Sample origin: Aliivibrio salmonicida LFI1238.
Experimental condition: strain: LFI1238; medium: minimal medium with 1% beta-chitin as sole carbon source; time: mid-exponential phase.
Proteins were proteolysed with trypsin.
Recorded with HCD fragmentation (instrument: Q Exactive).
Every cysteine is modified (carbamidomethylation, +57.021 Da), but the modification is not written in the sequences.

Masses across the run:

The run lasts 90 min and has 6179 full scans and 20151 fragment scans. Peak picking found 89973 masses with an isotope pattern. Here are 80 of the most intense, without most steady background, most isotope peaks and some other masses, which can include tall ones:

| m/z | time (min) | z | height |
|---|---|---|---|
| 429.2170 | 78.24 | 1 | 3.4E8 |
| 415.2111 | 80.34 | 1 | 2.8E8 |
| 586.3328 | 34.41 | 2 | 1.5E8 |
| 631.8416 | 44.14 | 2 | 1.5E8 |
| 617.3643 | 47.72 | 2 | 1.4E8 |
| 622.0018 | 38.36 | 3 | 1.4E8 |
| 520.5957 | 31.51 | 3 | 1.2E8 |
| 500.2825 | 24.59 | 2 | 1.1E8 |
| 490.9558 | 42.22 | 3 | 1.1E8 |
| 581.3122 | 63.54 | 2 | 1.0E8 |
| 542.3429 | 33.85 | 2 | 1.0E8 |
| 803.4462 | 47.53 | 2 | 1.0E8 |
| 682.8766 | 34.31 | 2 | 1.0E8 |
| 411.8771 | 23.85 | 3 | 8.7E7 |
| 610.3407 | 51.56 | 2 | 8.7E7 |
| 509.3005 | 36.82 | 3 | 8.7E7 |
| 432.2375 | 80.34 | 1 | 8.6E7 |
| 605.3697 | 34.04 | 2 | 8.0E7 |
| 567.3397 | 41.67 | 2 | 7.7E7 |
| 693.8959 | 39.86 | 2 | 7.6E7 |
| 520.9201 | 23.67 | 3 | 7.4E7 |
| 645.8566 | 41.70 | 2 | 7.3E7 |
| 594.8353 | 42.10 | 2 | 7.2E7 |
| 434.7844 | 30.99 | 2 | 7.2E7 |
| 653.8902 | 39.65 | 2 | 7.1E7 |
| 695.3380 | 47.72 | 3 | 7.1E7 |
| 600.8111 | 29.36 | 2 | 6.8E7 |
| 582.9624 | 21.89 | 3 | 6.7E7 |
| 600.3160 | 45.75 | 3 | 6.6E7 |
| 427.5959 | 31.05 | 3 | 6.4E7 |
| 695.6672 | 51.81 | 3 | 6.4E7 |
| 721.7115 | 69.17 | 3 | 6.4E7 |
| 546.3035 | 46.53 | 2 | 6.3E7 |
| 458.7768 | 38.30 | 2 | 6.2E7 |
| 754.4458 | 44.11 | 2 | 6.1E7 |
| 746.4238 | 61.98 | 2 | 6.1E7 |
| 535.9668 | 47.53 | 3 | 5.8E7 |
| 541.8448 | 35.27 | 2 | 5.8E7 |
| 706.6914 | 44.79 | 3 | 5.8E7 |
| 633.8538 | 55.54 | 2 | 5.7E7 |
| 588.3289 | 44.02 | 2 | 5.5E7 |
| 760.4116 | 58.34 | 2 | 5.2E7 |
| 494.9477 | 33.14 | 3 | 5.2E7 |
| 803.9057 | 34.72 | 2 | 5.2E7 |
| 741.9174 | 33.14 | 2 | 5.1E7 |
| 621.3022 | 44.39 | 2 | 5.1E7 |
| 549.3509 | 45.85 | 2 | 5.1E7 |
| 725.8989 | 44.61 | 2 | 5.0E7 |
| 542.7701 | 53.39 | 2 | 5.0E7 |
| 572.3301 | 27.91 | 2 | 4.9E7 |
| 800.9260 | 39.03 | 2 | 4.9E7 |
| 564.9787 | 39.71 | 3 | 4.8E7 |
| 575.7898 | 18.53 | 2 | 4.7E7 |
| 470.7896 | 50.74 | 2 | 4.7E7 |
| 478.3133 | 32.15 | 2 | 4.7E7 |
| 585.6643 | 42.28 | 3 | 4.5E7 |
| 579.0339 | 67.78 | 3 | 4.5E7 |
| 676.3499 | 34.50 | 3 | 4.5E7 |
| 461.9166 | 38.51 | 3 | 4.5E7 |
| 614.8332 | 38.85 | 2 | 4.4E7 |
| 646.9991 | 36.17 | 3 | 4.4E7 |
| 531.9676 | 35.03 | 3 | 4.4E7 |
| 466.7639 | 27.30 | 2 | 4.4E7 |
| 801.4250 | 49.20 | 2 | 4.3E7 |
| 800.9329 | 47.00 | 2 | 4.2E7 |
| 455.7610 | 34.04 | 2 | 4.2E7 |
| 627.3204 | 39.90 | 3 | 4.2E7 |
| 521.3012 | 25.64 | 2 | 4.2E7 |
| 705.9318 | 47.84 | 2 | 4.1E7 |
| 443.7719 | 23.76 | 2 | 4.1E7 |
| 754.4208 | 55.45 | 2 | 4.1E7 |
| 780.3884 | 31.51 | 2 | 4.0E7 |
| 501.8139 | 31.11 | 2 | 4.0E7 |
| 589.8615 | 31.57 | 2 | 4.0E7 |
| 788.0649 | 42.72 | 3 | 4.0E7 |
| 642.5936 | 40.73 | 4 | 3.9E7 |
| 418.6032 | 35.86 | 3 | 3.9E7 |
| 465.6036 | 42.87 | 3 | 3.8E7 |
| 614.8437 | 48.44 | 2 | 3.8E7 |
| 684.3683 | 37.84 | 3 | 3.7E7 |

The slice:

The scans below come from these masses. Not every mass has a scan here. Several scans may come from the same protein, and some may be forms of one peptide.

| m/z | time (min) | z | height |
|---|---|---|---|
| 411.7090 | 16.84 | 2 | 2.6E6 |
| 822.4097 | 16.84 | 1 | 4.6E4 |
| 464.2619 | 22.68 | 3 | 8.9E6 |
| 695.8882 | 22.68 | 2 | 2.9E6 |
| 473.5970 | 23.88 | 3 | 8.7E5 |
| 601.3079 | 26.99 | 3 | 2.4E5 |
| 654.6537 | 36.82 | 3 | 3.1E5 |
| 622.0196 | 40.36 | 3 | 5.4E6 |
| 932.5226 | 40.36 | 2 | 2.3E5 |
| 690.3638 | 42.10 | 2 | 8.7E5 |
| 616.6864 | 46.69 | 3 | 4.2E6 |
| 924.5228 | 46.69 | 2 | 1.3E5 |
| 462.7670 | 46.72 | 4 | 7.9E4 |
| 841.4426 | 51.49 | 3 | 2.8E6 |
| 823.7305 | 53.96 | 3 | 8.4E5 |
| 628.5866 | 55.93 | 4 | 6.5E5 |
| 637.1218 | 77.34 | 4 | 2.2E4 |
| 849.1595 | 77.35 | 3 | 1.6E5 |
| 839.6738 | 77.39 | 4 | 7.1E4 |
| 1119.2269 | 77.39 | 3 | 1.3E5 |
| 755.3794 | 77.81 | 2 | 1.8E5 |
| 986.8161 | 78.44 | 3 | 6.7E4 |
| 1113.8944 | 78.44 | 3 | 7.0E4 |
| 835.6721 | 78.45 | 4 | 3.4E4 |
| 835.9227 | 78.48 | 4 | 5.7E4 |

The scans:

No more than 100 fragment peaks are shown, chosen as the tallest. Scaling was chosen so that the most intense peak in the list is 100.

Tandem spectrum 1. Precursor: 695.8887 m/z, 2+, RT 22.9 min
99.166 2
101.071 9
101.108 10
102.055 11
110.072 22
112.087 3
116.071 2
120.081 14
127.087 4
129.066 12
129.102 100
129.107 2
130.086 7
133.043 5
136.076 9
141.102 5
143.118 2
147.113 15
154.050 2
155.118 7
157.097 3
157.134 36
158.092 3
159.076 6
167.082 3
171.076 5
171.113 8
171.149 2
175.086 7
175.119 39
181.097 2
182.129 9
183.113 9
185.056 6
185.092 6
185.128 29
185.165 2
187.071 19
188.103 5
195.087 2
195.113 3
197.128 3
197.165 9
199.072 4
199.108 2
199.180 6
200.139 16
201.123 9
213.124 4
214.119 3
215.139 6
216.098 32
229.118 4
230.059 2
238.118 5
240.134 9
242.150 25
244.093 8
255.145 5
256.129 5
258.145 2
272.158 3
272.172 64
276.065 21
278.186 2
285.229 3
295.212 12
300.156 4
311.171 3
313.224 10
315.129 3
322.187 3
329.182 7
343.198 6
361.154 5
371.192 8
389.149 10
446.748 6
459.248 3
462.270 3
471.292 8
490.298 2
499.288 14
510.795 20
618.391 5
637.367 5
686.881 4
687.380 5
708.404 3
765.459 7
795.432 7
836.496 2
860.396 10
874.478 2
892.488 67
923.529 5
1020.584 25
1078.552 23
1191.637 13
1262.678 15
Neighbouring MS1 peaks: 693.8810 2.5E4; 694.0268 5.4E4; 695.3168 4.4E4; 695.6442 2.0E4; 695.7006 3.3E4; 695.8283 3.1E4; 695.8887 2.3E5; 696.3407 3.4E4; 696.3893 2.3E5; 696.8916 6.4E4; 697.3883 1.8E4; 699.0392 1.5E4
Annotation: {"y1": 175.119, "y4": 490.298, "y5": 637.367, "y6": 708.404, "y7": 795.432, "y8": 892.488, "y8^2": 446.748, "y10": 1078.552, "y11": 1191.637, "y12": 1262.678, "b2": 200.139, "b3": 313.224, "b5": 499.288, "y1-NH3": 158.092, "y8-H2O": 874.478, "b2-H2O": 182.129, "b2-NH3": 183.113, "b3-H2O": 295.212, "a1": 101.108, "a3": 285.229, "a5": 471.292, "precursor-H2O^2": 686.881, "precursor-NH3^2": 687.380, "int. PSA-H2O": 238.118, "int. ALG": 242.150, "int. PSA": 256.129, "int. LGE": 300.156, "int. ALGE": 371.192, "imm. E": 102.055, "imm. R-NH3": 112.087, "imm. F": 120.081}
Candidate: KALGEPSAFTTLR
Confidence: 0.99

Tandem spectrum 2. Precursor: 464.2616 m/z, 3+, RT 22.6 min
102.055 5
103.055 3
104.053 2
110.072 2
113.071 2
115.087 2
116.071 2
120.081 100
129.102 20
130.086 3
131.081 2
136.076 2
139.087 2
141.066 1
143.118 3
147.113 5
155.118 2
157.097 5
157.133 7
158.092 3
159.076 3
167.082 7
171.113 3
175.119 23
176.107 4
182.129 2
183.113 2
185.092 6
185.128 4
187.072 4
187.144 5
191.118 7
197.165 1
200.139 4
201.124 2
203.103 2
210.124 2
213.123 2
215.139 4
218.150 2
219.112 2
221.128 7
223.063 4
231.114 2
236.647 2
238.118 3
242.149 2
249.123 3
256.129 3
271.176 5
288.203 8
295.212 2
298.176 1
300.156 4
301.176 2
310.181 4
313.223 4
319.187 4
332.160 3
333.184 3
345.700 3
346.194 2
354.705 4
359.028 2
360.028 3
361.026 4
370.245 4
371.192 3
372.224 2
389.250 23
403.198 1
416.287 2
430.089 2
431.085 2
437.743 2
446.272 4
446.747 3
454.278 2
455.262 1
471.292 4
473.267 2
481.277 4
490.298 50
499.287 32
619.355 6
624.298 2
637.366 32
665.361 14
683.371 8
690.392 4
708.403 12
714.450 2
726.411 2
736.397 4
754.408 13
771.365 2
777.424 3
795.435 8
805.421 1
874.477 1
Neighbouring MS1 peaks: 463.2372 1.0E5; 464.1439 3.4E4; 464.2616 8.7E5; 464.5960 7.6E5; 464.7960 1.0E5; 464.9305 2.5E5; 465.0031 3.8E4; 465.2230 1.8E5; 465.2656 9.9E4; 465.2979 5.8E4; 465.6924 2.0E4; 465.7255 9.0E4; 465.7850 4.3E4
The same neutral mass as scan 1, at another charge and at about the same time. Recurring here: that scan's b3, b5, y1, y4, y5, y6, y7 and y8^2.
Annotation: {"y1": 175.119, "y2": 288.203, "y3": 389.250, "y4": 490.298, "y5": 637.366, "y5^2": 319.187, "y6": 708.403, "y6^2": 354.705, "y7": 795.435, "y8^2": 446.747, "b2": 200.139, "b3": 313.223, "b4": 370.245, "b5": 499.287, "b7": 683.371, "b8": 754.408, "y1-NH3": 158.092, "y2-NH3": 271.176, "y3-NH3": 372.224, "y4-NH3": 473.267, "y4-H2O^2": 236.647, "y5-H2O": 619.355, "y5-H2O^2": 310.181, "y6-H2O": 690.392, "y6-H2O^2": 345.700, "y6-NH3^2": 346.194, "y7-H2O": 777.424, "y8-H2O": 874.477, "y8-H2O^2": 437.743, "b2-H2O": 182.129, "b2-NH3": 183.113, "b3-H2O": 295.212, "b5-H2O": 481.277, "b7-H2O": 665.361, "b7-H2O^2": 333.184, "b8-H2O": 736.397, "a5": 471.292, "a8": 726.411, "int. SA-CO": 131.081, "int. SA-H2O": 141.066, "int. LG-CO": 143.118, "int. PS-CO": 157.097, "int. AL-CO": 157.133, "int. SA": 159.076, "int. PS-H2O": 167.082, "int. LG": 171.113, "int. PS": 185.092, "int. AL": 185.128, "int. GE": 187.072, "int. TL-CO": 187.144, "int. AF-CO": 191.118, "int. TT": 203.103, "int. TL": 215.139, "int. AF": 219.112, "int. FT-CO": 221.128, "int. FT-H2O": 231.114, "int. PSA-H2O": 238.118, "int. ALG": 242.149, "int. FT": 249.123, "int. PSA": 256.129, "int. LGE": 300.156, "int. ALGE": 371.192, "int. PSAF": 403.198, "imm. E": 102.055, "imm. F": 120.081}
Candidate: KALGEPSAFTTLR
Confidence: 0.99

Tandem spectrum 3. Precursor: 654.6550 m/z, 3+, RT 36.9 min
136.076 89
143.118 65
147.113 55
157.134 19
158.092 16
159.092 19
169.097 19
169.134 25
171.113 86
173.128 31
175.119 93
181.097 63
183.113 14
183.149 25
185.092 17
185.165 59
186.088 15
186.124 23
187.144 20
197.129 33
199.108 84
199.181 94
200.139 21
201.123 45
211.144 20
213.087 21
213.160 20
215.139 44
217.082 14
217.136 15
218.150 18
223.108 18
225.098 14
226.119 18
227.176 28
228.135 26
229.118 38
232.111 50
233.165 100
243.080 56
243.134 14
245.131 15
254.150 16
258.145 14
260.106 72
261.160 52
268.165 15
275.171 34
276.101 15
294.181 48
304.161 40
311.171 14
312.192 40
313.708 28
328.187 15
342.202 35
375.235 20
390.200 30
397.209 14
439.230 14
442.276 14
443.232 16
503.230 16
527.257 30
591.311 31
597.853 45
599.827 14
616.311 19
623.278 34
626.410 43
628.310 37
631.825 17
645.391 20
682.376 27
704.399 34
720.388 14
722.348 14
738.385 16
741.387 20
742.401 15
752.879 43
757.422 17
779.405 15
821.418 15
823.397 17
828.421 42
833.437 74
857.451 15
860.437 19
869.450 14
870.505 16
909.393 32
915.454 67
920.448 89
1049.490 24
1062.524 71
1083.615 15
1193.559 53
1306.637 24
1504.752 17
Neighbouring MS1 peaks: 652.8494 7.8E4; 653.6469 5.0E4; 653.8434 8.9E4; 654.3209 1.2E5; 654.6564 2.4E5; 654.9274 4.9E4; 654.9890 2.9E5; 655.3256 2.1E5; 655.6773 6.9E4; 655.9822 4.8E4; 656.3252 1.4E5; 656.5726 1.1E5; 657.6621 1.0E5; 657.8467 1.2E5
Annotation: {"y1": 147.113, "y2": 218.150, "y3": 275.171, "y4": 390.200, "y5": 527.257, "y6": 628.310, "y7": 741.387, "y8": 828.421, "y9": 915.454, "y10": 1062.524, "y11": 1193.559, "y12": 1306.637, "y14": 1504.752, "y14^2": 752.879, "b2": 260.106, "y2-H2O": 200.139, "y2-NH3": 201.123, "y3-NH3": 258.145, "a2": 232.111, "int. PTL-H2O": 294.181, "int. PTL": 312.192, "int. PTPT": 397.209, "int. SLTH": 439.230, "int. PTLM": 443.232}
Candidate: VCPTPTLMFSSLTHDGAK
Confidence: 0.99

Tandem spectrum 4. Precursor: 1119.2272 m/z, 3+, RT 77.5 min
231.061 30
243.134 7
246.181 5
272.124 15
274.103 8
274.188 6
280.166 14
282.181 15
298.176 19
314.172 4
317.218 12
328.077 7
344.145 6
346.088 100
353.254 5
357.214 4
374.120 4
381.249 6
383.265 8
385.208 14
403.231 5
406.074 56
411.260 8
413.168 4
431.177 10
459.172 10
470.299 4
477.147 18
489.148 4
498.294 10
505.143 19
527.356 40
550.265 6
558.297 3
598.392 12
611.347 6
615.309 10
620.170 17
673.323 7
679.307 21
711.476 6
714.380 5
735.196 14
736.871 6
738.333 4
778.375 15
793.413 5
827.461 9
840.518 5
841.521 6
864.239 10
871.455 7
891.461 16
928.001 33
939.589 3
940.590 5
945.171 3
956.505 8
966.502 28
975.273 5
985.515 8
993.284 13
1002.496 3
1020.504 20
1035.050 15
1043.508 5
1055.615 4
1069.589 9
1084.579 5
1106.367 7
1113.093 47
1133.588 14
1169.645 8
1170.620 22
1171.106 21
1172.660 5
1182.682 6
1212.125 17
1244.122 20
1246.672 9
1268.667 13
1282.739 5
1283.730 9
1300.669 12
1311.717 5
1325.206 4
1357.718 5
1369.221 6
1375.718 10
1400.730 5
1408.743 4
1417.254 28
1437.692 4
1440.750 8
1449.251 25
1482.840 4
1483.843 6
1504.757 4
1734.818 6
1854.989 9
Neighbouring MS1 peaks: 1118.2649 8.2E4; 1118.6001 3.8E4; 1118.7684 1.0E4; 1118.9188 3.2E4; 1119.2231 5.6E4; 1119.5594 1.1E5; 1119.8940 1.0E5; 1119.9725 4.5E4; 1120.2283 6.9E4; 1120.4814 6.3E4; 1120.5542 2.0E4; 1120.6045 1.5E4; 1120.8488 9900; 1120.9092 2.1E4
Annotation: {"y12^2": 736.871, "y13^2": 793.413, "y15^2": 871.455, "y16": 1854.989, "y16^2": 928.001, "y17^2": 985.515, "y18^2": 1035.050, "y19^2": 1084.579, "y20^2": 1113.093, "y22^2": 1244.122, "y23^2": 1300.669, "y25^2": 1400.730, "y26^2": 1449.251, "b2": 231.061, "b3": 346.088, "b4": 459.172, "y10-H2O": 1268.667, "y22-CH4SO^2": 1212.125, "y26-CH4SO^2": 1417.254, "y26-NH3^2": 1440.750, "b3-H2O": 328.077, "b7-H2O": 738.333, "a4": 431.177, "int. DGV": 272.124, "int. IPS-H2O": 280.166, "int. IPS": 298.176, "int. VVD": 314.172, "int. DDI": 344.145, "int. LGVI": 383.265, "int. VDLG": 385.208, "int. IPSL": 411.260, "int. PSLIM(ox)": 558.297, "int. PSLIM(ox)D": 673.323}
Candidate: DDDIPSLIM(ox)DGVVDLGVIGENELEEVRLER
Confidence: 0.99

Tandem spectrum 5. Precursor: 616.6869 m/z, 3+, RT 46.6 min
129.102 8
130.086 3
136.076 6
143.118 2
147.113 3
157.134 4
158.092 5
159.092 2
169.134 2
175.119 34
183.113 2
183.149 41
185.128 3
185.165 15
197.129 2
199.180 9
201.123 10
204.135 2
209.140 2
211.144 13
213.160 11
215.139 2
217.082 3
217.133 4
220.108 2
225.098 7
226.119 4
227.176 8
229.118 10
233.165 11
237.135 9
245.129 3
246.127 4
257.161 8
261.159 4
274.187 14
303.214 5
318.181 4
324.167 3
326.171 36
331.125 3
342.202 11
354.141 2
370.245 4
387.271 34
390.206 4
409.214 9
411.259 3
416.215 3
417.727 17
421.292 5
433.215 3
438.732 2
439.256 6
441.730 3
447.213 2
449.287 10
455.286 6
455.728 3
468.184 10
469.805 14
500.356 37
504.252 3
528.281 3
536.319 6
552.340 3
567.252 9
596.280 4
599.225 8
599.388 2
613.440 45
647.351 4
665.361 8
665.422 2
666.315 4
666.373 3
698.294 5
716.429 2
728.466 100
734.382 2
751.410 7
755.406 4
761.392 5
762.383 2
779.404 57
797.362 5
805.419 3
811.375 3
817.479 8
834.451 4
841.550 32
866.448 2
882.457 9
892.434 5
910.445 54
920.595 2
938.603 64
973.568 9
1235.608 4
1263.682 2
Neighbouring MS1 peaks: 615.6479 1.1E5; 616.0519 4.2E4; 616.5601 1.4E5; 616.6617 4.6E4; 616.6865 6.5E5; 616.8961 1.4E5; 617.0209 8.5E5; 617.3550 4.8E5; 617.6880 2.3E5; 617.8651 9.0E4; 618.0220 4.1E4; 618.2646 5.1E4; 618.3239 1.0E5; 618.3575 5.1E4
Annotation: {"y1": 175.119, "y2": 274.187, "y3": 387.271, "y4": 500.356, "y5": 613.440, "y6": 728.466, "y7": 841.550, "y8": 938.603, "y8^2": 469.805, "b2": 213.160, "b4": 449.287, "b5": 536.319, "b6": 665.361, "b7": 779.404, "b7^2": 390.206, "b8": 910.445, "b8^2": 455.728, "b9^2": 504.252, "b11": 1235.608, "y1-NH3": 158.092, "y2-NH3": 257.161, "y3-NH3": 370.245, "y8-H2O": 920.595, "b6-H2O": 647.351, "b7-H2O": 761.392, "b7-NH3": 762.383, "b8-H2O": 892.434, "b8-NH3^2": 447.213, "a2": 185.165, "a4": 421.292, "a7": 751.410, "int. PI-CO": 183.149, "int. LL-CO": 199.180, "int. ID-CO": 201.123, "int. VH-CO": 209.140, "int. PI": 211.144, "int. SE": 217.082, "int. HS": 225.098, "int. LL": 227.176, "int. ID": 229.118, "int. VH": 237.135, "int. VHS": 324.167, "int. PID": 326.171, "int. SEN": 331.125, "int. IDL": 342.202, "int. HSE": 354.141, "int. PIDL": 439.256, "int. IDLL": 455.286, "int. HSEN": 468.184, "int. PIDLL": 552.340, "int. PIDLLL": 665.422}
Candidate: LVVHSENMPIDLLLVR
Confidence: 0.99

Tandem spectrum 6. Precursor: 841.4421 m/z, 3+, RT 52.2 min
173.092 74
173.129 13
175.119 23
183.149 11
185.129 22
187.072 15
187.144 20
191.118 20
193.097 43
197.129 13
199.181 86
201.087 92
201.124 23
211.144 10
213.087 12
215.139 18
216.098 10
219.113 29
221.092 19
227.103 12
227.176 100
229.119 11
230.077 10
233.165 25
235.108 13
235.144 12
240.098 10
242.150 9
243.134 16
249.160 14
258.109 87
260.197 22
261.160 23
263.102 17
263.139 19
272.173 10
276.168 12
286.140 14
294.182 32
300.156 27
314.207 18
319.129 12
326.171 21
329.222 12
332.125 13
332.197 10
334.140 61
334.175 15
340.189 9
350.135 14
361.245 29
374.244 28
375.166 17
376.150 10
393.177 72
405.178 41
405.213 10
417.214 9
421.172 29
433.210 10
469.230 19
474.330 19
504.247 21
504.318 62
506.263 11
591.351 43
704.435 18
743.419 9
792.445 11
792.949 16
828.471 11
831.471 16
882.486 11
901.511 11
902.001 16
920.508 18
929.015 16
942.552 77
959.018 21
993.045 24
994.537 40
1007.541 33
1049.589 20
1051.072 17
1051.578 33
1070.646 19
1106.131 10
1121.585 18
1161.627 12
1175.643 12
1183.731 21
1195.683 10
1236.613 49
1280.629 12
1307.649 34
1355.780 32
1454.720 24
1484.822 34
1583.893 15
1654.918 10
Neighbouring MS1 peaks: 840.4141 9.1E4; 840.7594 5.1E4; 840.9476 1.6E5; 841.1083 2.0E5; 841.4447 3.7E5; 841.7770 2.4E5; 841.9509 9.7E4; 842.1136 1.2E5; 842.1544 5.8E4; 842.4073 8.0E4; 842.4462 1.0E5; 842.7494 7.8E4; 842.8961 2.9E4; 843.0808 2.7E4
Annotation: -
Candidate: unidentified
A peptide near this m/z would explain some peaks: AEGYIADFAVEGDIKPELEITLK [z=3] - b2 201.087, b3 258.109, y2 260.197, y3 361.245, b4 421.172, y4 474.330, y8 942.552, y9 1070.646, y10 1183.731, y12 1355.780, y13 1484.822, y14 1583.893, y15 1654.918

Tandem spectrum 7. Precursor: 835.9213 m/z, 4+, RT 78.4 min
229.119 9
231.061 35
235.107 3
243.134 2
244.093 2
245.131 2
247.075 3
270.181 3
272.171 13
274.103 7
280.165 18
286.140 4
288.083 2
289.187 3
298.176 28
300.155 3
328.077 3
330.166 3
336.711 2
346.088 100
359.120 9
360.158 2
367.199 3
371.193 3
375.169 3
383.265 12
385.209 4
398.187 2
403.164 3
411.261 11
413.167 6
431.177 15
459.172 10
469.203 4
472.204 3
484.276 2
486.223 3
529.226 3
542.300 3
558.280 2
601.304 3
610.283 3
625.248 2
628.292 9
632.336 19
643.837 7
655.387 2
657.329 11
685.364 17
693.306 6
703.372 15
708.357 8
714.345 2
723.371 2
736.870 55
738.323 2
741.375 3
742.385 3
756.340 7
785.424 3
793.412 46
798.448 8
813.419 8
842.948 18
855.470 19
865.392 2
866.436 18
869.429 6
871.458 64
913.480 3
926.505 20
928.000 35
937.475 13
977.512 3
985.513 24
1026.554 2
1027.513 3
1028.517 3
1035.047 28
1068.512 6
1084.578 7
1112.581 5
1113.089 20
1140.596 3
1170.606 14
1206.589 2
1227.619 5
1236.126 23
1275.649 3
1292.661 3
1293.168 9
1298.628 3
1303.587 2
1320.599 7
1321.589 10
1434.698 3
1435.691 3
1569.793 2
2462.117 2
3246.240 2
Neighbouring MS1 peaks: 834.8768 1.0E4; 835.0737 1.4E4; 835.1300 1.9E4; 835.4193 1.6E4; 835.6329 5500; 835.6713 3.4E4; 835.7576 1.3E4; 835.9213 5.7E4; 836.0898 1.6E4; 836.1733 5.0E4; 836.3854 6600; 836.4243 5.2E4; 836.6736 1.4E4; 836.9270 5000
Annotation: {"y5^2": 336.711, "y10^2": 643.837, "y11^2": 708.357, "y12^2": 736.870, "y13^2": 793.412, "y14^2": 842.948, "y15^2": 871.458, "y16^2": 928.000, "y17^2": 985.513, "y18^2": 1035.047, "y19^2": 1084.578, "y20^2": 1113.089, "y21^2": 1170.606, "y22^2": 1236.126, "y23^2": 1292.661, "b2": 231.061, "b3": 346.088, "b4": 459.172, "b7": 756.340, "b8": 869.429, "y5-NH3": 655.387, "y7-NH3": 913.480, "y8-NH3": 1026.554, "y22-NH3^2": 1227.619, "b3-H2O": 328.077, "b6-H2O": 625.248, "b7-H2O": 738.323, "a4": 431.177, "int. DI": 229.119, "int. EL": 243.134, "int. EN": 244.093, "int. IM": 245.131, "int. MD": 247.075, "int. LGV": 270.181, "int. IPS-H2O": 280.165, "int. DLG": 286.140, "int. IPS": 298.176, "int. IGE": 300.155, "int. IMD": 360.158, "int. DGVV": 371.193, "int. LGVI": 383.265, "int. VDLG": 385.209, "int. MDGV": 403.164, "int. IPSL": 411.261, "int. ENEL": 486.223, "int. PSLIM": 542.300, "int. PSLIMD": 657.329, "y23^2+i": 1293.168}
Candidate: DDDIPSLIMDGVVDLGVIGENELEEVRLER at M+1
Confidence: 0.99

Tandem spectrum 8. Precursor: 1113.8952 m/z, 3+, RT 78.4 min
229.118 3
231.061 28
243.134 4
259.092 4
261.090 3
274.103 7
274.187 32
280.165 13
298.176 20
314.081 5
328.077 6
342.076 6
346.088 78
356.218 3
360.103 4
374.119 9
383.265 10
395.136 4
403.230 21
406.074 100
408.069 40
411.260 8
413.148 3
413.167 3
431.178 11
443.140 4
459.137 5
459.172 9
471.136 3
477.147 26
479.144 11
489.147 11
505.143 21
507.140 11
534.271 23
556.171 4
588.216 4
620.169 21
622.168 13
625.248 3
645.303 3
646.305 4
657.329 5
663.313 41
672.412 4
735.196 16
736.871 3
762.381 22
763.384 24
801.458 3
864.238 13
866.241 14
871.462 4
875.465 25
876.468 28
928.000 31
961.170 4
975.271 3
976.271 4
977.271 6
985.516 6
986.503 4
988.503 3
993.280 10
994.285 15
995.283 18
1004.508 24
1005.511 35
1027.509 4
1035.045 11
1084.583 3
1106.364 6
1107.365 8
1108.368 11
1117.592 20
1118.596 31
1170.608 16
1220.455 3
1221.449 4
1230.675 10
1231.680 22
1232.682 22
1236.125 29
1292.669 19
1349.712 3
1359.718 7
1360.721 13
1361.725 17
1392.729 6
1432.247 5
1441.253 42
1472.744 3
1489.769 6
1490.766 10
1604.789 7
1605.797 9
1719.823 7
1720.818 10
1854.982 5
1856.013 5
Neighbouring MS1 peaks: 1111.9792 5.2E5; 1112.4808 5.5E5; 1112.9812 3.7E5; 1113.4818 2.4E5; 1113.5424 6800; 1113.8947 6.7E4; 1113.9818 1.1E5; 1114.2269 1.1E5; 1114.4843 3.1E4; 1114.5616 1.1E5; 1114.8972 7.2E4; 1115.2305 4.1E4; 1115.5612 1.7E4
Against scan 4, the neutral mass is about 16.00 Da lighter. Shared peaks include that scan's b4, y12^2, y15^2, y16, y16^2, y17^2, y18^2 and y19^2. Moved by the same mass, divided by the ion's charge: scan 4's y22^2 to 1236.125, y23^2 to 1292.669, y25^2 to 1392.729, y26^2 to 1441.253.
Annotation: {"y5": 672.412, "y6": 801.458, "y12": 1472.744, "y12^2": 736.871, "y15^2": 871.462, "y16": 1854.982, "y16^2": 928.000, "y17^2": 985.516, "y18^2": 1035.045, "y19^2": 1084.583, "y21^2": 1170.608, "y22^2": 1236.125, "y23^2": 1292.669, "y25^2": 1392.729, "y26^2": 1441.253, "b2": 231.061, "b3": 346.088, "b4": 459.172, "y26-H2O^2": 1432.247, "b3-H2O": 328.077, "b6-H2O": 625.248, "a4": 431.178, "int. IPS-H2O": 280.165, "int. IPS": 298.176, "int. LGVI": 383.265, "int. IPSL": 411.260, "int. PSLIMD": 657.329}
Candidate: DDDIPSLIMDGVVDLGVIGENELEEVRLER
Confidence: 0.99

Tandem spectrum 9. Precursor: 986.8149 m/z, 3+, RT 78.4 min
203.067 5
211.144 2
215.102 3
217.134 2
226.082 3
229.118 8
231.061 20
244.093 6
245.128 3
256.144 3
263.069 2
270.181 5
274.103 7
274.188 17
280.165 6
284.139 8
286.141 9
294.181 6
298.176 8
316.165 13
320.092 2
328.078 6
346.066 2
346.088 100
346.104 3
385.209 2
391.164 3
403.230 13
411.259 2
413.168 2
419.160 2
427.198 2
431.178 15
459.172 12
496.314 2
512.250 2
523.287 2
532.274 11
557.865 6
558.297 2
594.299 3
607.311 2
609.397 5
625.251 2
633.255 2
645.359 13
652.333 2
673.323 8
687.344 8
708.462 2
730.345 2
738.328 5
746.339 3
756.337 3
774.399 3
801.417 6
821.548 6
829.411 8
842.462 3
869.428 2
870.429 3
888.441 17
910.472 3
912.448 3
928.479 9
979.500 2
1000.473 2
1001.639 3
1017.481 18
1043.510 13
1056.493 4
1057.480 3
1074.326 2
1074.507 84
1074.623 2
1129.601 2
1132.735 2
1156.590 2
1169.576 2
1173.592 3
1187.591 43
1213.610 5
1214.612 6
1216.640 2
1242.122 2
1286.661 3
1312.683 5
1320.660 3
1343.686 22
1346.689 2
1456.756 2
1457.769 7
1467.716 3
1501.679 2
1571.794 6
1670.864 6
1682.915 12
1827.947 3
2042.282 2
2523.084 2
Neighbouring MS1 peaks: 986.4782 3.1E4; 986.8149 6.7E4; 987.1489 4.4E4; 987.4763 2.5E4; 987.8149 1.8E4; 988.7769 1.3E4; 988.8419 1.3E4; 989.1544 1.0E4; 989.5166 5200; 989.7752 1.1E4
Annotation: {"y2": 274.188, "y3": 403.230, "y4": 532.274, "y5": 645.359, "y6": 774.399, "y7": 888.441, "y8": 1017.481, "y9": 1074.507, "y10": 1187.591, "y10^2": 594.299, "y11": 1286.661, "y12": 1343.686, "y13": 1456.756, "y14": 1571.794, "y15": 1670.864, "b2": 231.061, "b3": 346.088, "b4": 459.172, "b7": 756.337, "b8": 869.428, "b14": 1501.679, "y7-H2O": 870.429, "y9-H2O": 1056.493, "y9-NH3": 1057.480, "y10-H2O": 1169.576, "b3-H2O": 328.078, "b6-H2O": 625.251, "b7-H2O": 738.328, "a2": 203.067, "a4": 431.178, "int. IP": 211.144, "int. VD": 215.102, "int. EN-H2O": 226.082, "int. DI": 229.118, "int. EN": 244.093, "int. M(ox)D": 263.069, "int. LGV": 270.181, "int. IPS-H2O": 280.165, "int. DLG": 286.141, "int. IPS": 298.176, "int. M(ox)DG": 320.092, "int. VDLG": 385.209, "int. IPSL": 411.259, "int. M(ox)DGV": 419.160, "int. PSLIM(ox)": 558.297, "int. PSLIM(ox)D": 673.323, "y13+i": 1457.769}
Candidate: DDDIPSLIM(ox)DGVVDLGVIGENELEEVR at M+1
Confidence: 0.99

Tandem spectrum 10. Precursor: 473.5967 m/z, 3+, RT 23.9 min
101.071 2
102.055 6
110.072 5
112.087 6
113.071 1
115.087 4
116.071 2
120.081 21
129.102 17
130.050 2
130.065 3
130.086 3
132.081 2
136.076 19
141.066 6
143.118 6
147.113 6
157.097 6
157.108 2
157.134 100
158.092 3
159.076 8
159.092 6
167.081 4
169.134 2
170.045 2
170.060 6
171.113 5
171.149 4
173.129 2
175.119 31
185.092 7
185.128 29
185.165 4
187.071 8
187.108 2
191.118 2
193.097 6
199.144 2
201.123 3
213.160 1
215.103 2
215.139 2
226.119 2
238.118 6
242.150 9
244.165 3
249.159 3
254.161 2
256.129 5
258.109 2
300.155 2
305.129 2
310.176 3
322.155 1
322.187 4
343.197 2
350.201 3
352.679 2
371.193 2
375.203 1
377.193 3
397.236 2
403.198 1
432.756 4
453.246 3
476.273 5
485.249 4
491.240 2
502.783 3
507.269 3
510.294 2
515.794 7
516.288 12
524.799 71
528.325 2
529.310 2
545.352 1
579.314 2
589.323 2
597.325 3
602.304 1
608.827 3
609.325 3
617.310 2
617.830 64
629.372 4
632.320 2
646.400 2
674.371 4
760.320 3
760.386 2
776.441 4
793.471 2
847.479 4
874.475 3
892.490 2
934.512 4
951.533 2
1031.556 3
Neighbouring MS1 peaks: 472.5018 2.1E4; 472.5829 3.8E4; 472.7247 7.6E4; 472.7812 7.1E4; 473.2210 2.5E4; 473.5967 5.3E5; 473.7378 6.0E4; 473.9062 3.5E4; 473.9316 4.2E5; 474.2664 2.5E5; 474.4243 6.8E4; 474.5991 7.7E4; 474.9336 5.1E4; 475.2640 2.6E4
Annotation: {"y1": 175.119, "y4": 545.352, "y5": 646.400, "y6": 793.471, "y6^2": 397.236, "y7^2": 432.756, "y8": 951.533, "y8^2": 476.273, "y9^2": 524.799, "y10^2": 589.323, "y11^2": 617.830, "y12^2": 674.371, "b2": 185.128, "b3": 242.150, "b4": 371.193, "y1-H2O": 157.108, "y1-NH3": 158.092, "y4-NH3": 528.325, "y5-NH3": 629.372, "y6-NH3": 776.441, "y7-NH3": 847.479, "y8-NH3": 934.512, "y9-NH3": 1031.556, "y9-H2O^2": 515.794, "y9-NH3^2": 516.288, "y11-H2O^2": 608.827, "a2": 157.134, "a4": 343.197, "int. SA-H2O": 141.066, "int. LG-CO": 143.118, "int. PS-CO": 157.097, "int. SA": 159.076, "int. PS-H2O": 167.081, "int. LG": 171.113, "int. PS": 185.092, "int. GE": 187.071, "int. TL": 215.139, "int. PSA-H2O": 238.118, "int. PSA": 256.129, "int. LGE": 300.155, "int. PSAF": 403.198, "imm. E": 102.055, "imm. R-NH3": 112.087, "imm. F": 120.081, "y11-H2O^2+i": 609.325}
Candidate: ALGEPSAFTTLRR
Confidence: 0.99

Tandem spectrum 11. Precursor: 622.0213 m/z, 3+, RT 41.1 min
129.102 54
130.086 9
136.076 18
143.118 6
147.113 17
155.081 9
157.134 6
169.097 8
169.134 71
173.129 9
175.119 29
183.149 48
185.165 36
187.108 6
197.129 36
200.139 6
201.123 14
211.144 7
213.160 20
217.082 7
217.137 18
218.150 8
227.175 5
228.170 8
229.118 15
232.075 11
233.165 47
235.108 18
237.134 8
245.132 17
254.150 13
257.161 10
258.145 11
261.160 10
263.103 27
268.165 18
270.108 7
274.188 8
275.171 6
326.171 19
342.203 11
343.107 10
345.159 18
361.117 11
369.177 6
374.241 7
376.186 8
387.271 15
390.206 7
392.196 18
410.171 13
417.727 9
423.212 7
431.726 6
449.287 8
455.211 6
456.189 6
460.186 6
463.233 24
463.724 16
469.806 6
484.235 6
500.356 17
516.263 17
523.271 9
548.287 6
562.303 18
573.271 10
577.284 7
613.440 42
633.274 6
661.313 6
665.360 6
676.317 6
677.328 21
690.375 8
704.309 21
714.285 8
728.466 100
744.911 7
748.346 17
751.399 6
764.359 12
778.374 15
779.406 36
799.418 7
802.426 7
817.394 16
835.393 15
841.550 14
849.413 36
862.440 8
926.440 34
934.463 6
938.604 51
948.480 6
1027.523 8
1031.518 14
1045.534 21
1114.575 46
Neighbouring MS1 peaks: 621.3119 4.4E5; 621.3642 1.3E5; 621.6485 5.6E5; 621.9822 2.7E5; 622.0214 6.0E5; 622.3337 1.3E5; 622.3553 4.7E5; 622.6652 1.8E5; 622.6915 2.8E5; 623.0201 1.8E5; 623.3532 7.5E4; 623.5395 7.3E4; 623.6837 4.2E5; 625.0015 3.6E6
Relative to scan 5, the neutral mass is about 16.00 Da heavier. Recurring here: that scan's y2, y3, y4, y5, y6, y7, y8 and y8^2. Shifted by that mass, divided by the ion's charge: scan 5's b8 to 926.440, b8^2 to 463.724.
Annotation: {"y1": 175.119, "y2": 274.188, "y3": 387.271, "y4": 500.356, "y5": 613.440, "y6": 728.466, "y7": 841.550, "y8": 938.604, "y8^2": 469.806, "b2": 213.160, "b4": 449.287, "b6": 665.360, "b7": 779.406, "b7^2": 390.206, "b8": 926.440, "b8^2": 463.724, "y2-NH3": 257.161, "b8-CH4SO": 862.440, "b8-NH3^2": 455.211, "a2": 185.165, "int. PID": 326.171, "int. IDL": 342.203}
Candidate: LVVHSENM(ox)PIDLLLVR
Confidence: 0.90
Probable co-eluting peptide: IFDFVKPGVISGDDVQK [z=3] - y1 147.113, b2 261.160, y2 275.171, y3 374.241, b3 376.186, y6 661.313, y7 748.346, y11 1114.575

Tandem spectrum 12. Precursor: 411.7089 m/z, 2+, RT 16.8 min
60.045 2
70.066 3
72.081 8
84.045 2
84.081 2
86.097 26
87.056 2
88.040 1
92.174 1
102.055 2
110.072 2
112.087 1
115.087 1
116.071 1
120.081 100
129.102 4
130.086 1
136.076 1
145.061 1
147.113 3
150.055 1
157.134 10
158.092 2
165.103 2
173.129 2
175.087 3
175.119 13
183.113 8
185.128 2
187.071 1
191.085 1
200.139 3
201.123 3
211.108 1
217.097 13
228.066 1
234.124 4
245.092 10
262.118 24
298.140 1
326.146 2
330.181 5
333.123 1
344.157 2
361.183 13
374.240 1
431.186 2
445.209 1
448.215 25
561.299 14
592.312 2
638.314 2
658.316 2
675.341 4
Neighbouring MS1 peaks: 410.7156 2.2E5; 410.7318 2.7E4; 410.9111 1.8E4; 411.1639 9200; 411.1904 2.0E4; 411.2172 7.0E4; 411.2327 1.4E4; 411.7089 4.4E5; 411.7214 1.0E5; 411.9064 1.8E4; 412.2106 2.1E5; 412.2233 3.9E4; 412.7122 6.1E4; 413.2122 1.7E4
Annotation: {"y1": 175.119, "y3": 361.183, "y4": 448.215, "y5": 561.299, "y6": 675.341, "b2": 262.118, "y1-NH3": 158.092, "y3-NH3": 344.157, "y4-NH3": 431.186, "y6-NH3": 658.316, "b2-NH3": 245.092, "b4-NH3": 445.209, "a2": 234.124, "int. SG": 145.061, "int. IS-CO": 173.129, "int. IS-H2O": 183.113, "int. GE": 187.071, "int. IS": 201.123, "imm. S": 60.045, "imm. E-H2O": 84.045, "imm. L/I": 86.097, "imm. N": 87.056, "imm. E": 102.055, "imm. R-NH3": 112.087, "imm. F": 120.081}
Candidate: FNISGER
Confidence: 0.99

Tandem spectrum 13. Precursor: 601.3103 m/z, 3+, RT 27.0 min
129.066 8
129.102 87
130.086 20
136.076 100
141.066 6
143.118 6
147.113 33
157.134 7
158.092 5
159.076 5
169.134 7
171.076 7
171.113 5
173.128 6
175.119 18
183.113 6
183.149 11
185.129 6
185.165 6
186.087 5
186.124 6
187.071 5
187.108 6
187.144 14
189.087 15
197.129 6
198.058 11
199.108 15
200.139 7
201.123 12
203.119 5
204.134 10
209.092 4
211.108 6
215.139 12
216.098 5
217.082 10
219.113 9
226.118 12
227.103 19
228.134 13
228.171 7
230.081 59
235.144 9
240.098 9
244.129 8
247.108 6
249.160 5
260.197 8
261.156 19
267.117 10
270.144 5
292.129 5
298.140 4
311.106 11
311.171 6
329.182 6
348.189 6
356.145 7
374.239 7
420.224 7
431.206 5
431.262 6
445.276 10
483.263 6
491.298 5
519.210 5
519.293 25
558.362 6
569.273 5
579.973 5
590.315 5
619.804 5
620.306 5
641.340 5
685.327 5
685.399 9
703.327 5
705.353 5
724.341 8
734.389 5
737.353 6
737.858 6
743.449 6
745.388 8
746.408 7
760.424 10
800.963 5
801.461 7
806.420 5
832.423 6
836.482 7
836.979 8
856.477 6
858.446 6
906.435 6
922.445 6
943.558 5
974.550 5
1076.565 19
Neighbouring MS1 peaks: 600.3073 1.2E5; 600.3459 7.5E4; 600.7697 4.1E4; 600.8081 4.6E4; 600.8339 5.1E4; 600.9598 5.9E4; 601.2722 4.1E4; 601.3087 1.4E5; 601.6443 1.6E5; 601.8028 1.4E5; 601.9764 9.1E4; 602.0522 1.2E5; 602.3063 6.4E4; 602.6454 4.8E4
Annotation: {"y1": 147.113, "y2": 261.156, "y3": 374.239, "y4": 445.276, "y5": 558.362, "y9": 1076.565, "y13^2": 746.408, "b2": 311.106, "y1-H2O": 129.102, "y1-NH3": 130.086, "y2-NH3": 244.129, "b2-CH4SO": 247.108, "precursor-CH4SO^3": 579.973, "int. YLA": 348.189, "int. PEE": 356.145, "int. PEEY": 519.210, "int. PEEYLA": 703.327, "imm. Y": 136.076}
Candidate: YM(ox)TSVKPEEYLALNK
Confidence: 0.90

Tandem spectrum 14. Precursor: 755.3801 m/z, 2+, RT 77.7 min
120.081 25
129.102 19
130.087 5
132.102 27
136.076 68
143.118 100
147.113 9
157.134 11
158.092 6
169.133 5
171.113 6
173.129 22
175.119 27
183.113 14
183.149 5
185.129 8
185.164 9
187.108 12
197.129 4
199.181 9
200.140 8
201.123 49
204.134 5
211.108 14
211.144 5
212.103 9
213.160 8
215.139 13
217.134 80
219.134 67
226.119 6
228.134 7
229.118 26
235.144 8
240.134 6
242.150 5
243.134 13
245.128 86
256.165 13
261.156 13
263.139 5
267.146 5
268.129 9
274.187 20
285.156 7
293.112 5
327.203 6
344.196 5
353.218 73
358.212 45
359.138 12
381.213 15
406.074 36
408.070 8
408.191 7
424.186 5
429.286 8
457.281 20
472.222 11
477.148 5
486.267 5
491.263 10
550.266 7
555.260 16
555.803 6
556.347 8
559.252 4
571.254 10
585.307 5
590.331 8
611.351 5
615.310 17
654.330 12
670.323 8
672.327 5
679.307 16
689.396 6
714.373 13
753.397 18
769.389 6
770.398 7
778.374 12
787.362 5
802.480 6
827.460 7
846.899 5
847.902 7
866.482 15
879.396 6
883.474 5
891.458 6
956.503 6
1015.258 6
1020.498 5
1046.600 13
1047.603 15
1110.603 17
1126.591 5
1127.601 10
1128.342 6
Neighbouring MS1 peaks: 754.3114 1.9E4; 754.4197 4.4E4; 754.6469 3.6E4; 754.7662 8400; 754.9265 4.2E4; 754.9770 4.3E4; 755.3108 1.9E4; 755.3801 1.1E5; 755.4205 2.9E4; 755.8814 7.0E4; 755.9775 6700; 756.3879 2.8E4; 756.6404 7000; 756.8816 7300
Annotation: {"y1": 132.102, "y2": 219.134, "b2": 229.118, "b7": 787.362, "b2-H2O": 211.108, "a2": 201.123, "imm. Y": 136.076}
Candidate: DLSPNM(ox)ILEYVSL
Confidence: 0.90
Probable co-eluting peptide: QVGIPFIVVFM(ox)NK [z=2] - y1 147.113, b2 228.134, y2 261.156, b3 285.156, y3 408.191, y4 555.260, y5 654.330, y6 753.397, y7 866.482, y9 1110.603

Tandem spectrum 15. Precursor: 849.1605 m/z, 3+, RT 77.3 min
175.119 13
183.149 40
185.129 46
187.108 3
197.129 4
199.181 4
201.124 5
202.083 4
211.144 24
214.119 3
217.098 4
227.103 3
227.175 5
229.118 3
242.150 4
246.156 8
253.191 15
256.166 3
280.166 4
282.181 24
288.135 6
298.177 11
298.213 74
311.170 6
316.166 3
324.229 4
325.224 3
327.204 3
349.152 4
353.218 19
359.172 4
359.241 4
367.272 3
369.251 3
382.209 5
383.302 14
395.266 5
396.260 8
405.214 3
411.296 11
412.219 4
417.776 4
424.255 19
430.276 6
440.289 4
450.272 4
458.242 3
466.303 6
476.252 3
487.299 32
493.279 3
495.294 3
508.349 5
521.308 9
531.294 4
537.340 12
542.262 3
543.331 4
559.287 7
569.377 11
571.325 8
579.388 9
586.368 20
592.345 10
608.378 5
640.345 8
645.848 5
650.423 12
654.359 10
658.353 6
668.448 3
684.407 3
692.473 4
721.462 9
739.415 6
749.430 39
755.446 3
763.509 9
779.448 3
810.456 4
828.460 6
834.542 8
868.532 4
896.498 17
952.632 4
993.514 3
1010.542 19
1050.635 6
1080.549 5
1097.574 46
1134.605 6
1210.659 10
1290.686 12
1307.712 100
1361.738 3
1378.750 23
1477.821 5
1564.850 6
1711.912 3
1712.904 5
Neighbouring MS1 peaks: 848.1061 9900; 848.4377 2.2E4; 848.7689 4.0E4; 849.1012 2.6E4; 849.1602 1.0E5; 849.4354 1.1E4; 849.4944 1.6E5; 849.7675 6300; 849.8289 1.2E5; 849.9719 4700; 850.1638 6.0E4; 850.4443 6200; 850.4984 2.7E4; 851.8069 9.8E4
Annotation: {"y1": 175.119, "y2": 246.156, "y3": 359.241, "y4": 430.276, "y5": 487.299, "y6": 586.368, "y7": 749.430, "y8": 896.498, "y9": 1010.542, "y10": 1097.574, "y11": 1210.659, "y12": 1307.712, "y12^2": 654.359, "y13": 1378.750, "y14": 1477.821, "y14^2": 739.415, "y15": 1564.850, "y16": 1711.912, "b2": 185.129, "b3": 298.213, "b4": 411.296, "b5": 508.349, "b7": 692.473, "b8": 763.509, "b9": 834.542, "y9-NH3": 993.514, "y10-NH3": 1080.549, "y12-NH3": 1290.686, "y12-NH3^2": 645.848, "b11-H2O": 1050.635, "a4": 383.302, "int. LP-CO": 183.149, "int. SV": 187.108, "int. LL-CO": 199.181, "int. IS": 201.124, "int. SN": 202.083, "int. LP": 211.144, "int. AAA": 214.119, "int. LL": 227.175, "int. GAI": 242.150, "int. LAA": 256.166, "int. PIS-H2O": 280.166, "int. PLA": 282.181, "int. PIS": 298.177, "int. LLP": 324.229, "int. LAAA": 327.204, "int. SNF": 349.152, "int. PLAA": 353.218, "int. ALLP": 395.266, "int. AFSV": 405.214, "int. PISN": 412.219, "int. PLAAA": 424.255, "int. PISNF": 559.287, "int. PLAAAF": 571.325, "y16+i": 1712.904}
Candidate: LALLPLAAAFSVAPISNFYVGAIAR
Confidence: 0.99

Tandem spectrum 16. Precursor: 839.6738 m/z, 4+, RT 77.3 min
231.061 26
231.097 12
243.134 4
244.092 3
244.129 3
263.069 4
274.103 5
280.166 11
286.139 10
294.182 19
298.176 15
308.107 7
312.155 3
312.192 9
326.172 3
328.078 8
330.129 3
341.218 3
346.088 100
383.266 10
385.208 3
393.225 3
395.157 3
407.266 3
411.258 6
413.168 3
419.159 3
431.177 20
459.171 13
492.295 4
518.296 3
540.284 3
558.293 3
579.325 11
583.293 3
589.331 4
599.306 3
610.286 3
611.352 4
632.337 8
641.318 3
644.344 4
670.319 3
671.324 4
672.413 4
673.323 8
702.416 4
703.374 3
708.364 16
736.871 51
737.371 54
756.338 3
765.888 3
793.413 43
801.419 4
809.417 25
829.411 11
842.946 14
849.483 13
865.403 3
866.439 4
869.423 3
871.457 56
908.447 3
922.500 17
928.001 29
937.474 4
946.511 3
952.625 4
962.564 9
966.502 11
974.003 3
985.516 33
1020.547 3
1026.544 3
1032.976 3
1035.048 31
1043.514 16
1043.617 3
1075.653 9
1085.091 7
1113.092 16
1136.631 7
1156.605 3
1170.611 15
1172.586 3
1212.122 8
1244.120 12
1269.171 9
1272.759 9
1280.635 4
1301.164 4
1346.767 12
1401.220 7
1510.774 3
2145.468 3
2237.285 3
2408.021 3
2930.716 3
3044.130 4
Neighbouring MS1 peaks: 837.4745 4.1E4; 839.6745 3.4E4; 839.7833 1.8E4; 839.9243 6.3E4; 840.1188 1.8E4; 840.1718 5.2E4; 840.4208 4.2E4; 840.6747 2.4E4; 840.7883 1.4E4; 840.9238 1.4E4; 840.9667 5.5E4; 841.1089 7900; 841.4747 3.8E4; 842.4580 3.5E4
The same neutral mass as scan 4, at another charge and at about the same time. The peaks in common include that scan's y12^2, y13^2, y15^2, y16^2, y17^2, y18^2, y20^2 and y22^2.
Annotation: {"y5": 672.413, "y11^2": 708.364, "y12^2": 736.871, "y13^2": 793.413, "y14^2": 842.946, "y15^2": 871.457, "y16^2": 928.001, "y17^2": 985.516, "y18^2": 1035.048, "y20^2": 1113.092, "y21^2": 1170.611, "y22^2": 1244.120, "y26^3": 966.502, "b2": 231.061, "b3": 346.088, "b4": 459.171, "b7": 756.338, "b8": 869.423, "y22-CH4SO^2": 1212.122, "b3-H2O": 328.078, "a4": 431.177, "int. EL": 243.134, "int. EN": 244.092, "int. M(ox)D": 263.069, "int. IPS-H2O": 280.166, "int. DLG": 286.139, "int. IPS": 298.176, "int. DIP": 326.172, "int. LGVI": 383.266, "int. VDLG": 385.208, "int. IPSL": 411.258, "int. M(ox)DGV": 419.159, "int. PSLIM(ox)": 558.293, "int. PSLIM(ox)D": 673.323, "y12^2+i": 737.371}
Candidate: DDDIPSLIM(ox)DGVVDLGVIGENELEEVRLER
Confidence: 0.99
Probable co-eluting peptide: WTGINALDMGIPLTLITESVFAR [z=3] - y3 393.225, y4 492.295, y5 579.325, y7 809.417, y8 922.500, y10 1136.631, y12 1346.767

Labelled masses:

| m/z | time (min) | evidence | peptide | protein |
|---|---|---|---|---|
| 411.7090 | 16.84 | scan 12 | FNISGER | hisG |
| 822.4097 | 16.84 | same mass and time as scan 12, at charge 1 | FNISGER | hisG |
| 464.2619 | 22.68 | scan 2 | KALGEPSAFTTLR | hisG |
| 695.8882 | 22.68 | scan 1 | KALGEPSAFTTLR | hisG |
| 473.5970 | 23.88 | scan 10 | ALGEPSAFTTLRR | hisG |
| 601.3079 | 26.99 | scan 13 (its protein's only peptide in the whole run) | YM(ox)TSVKPEEYLALNK | neuC (rests on one peptide) |
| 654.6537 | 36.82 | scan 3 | VCPTPTLMFSSLTHDGAK | cheB |
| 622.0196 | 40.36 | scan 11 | LVVHSENM(ox)PIDLLLVR | hisG |
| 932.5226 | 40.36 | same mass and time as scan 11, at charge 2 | LVVHSENM(ox)PIDLLLVR | hisG |
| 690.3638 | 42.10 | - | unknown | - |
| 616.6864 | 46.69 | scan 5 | LVVHSENMPIDLLLVR | hisG |
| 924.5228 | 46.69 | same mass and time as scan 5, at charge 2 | LVVHSENMPIDLLLVR | hisG |
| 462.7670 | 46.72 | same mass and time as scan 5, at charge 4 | LVVHSENMPIDLLLVR | hisG |
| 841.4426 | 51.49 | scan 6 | unknown | - |
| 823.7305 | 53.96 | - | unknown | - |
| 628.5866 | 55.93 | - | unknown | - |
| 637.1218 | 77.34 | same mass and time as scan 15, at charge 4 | LALLPLAAAFSVAPISNFYVGAIAR | cdd |
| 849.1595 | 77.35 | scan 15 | LALLPLAAAFSVAPISNFYVGAIAR | cdd |
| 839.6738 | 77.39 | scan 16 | DDDIPSLIM(ox)DGVVDLGVIGENELEEVRLER | hisG |
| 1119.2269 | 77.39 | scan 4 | DDDIPSLIM(ox)DGVVDLGVIGENELEEVRLER | hisG |
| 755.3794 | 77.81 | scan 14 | DLSPNM(ox)ILEYVSL | cdd |
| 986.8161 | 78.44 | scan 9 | DDDIPSLIM(ox)DGVVDLGVIGENELEEVR at M+1 | hisG |
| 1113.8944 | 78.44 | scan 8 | DDDIPSLIMDGVVDLGVIGENELEEVRLER | hisG |
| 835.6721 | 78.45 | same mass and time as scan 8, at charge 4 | DDDIPSLIMDGVVDLGVIGENELEEVRLER | hisG |
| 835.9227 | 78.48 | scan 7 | DDDIPSLIMDGVVDLGVIGENELEEVRLER at M+1 | hisG |

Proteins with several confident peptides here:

- Scans 1, 2, 4, 5, 7, 8, 9, 10, 11, 12 and 16: 6 peptides of ATP phosphoribosyltransferase (hisG, B6EJ87). These scans cover residues 31-97 of its 298 residues.
- Scans 14 and 15: 2 peptides of Cytidine deaminase (cdd, B6EMI3). These scans cover residues 61-85 and 290-302 of its 302 residues.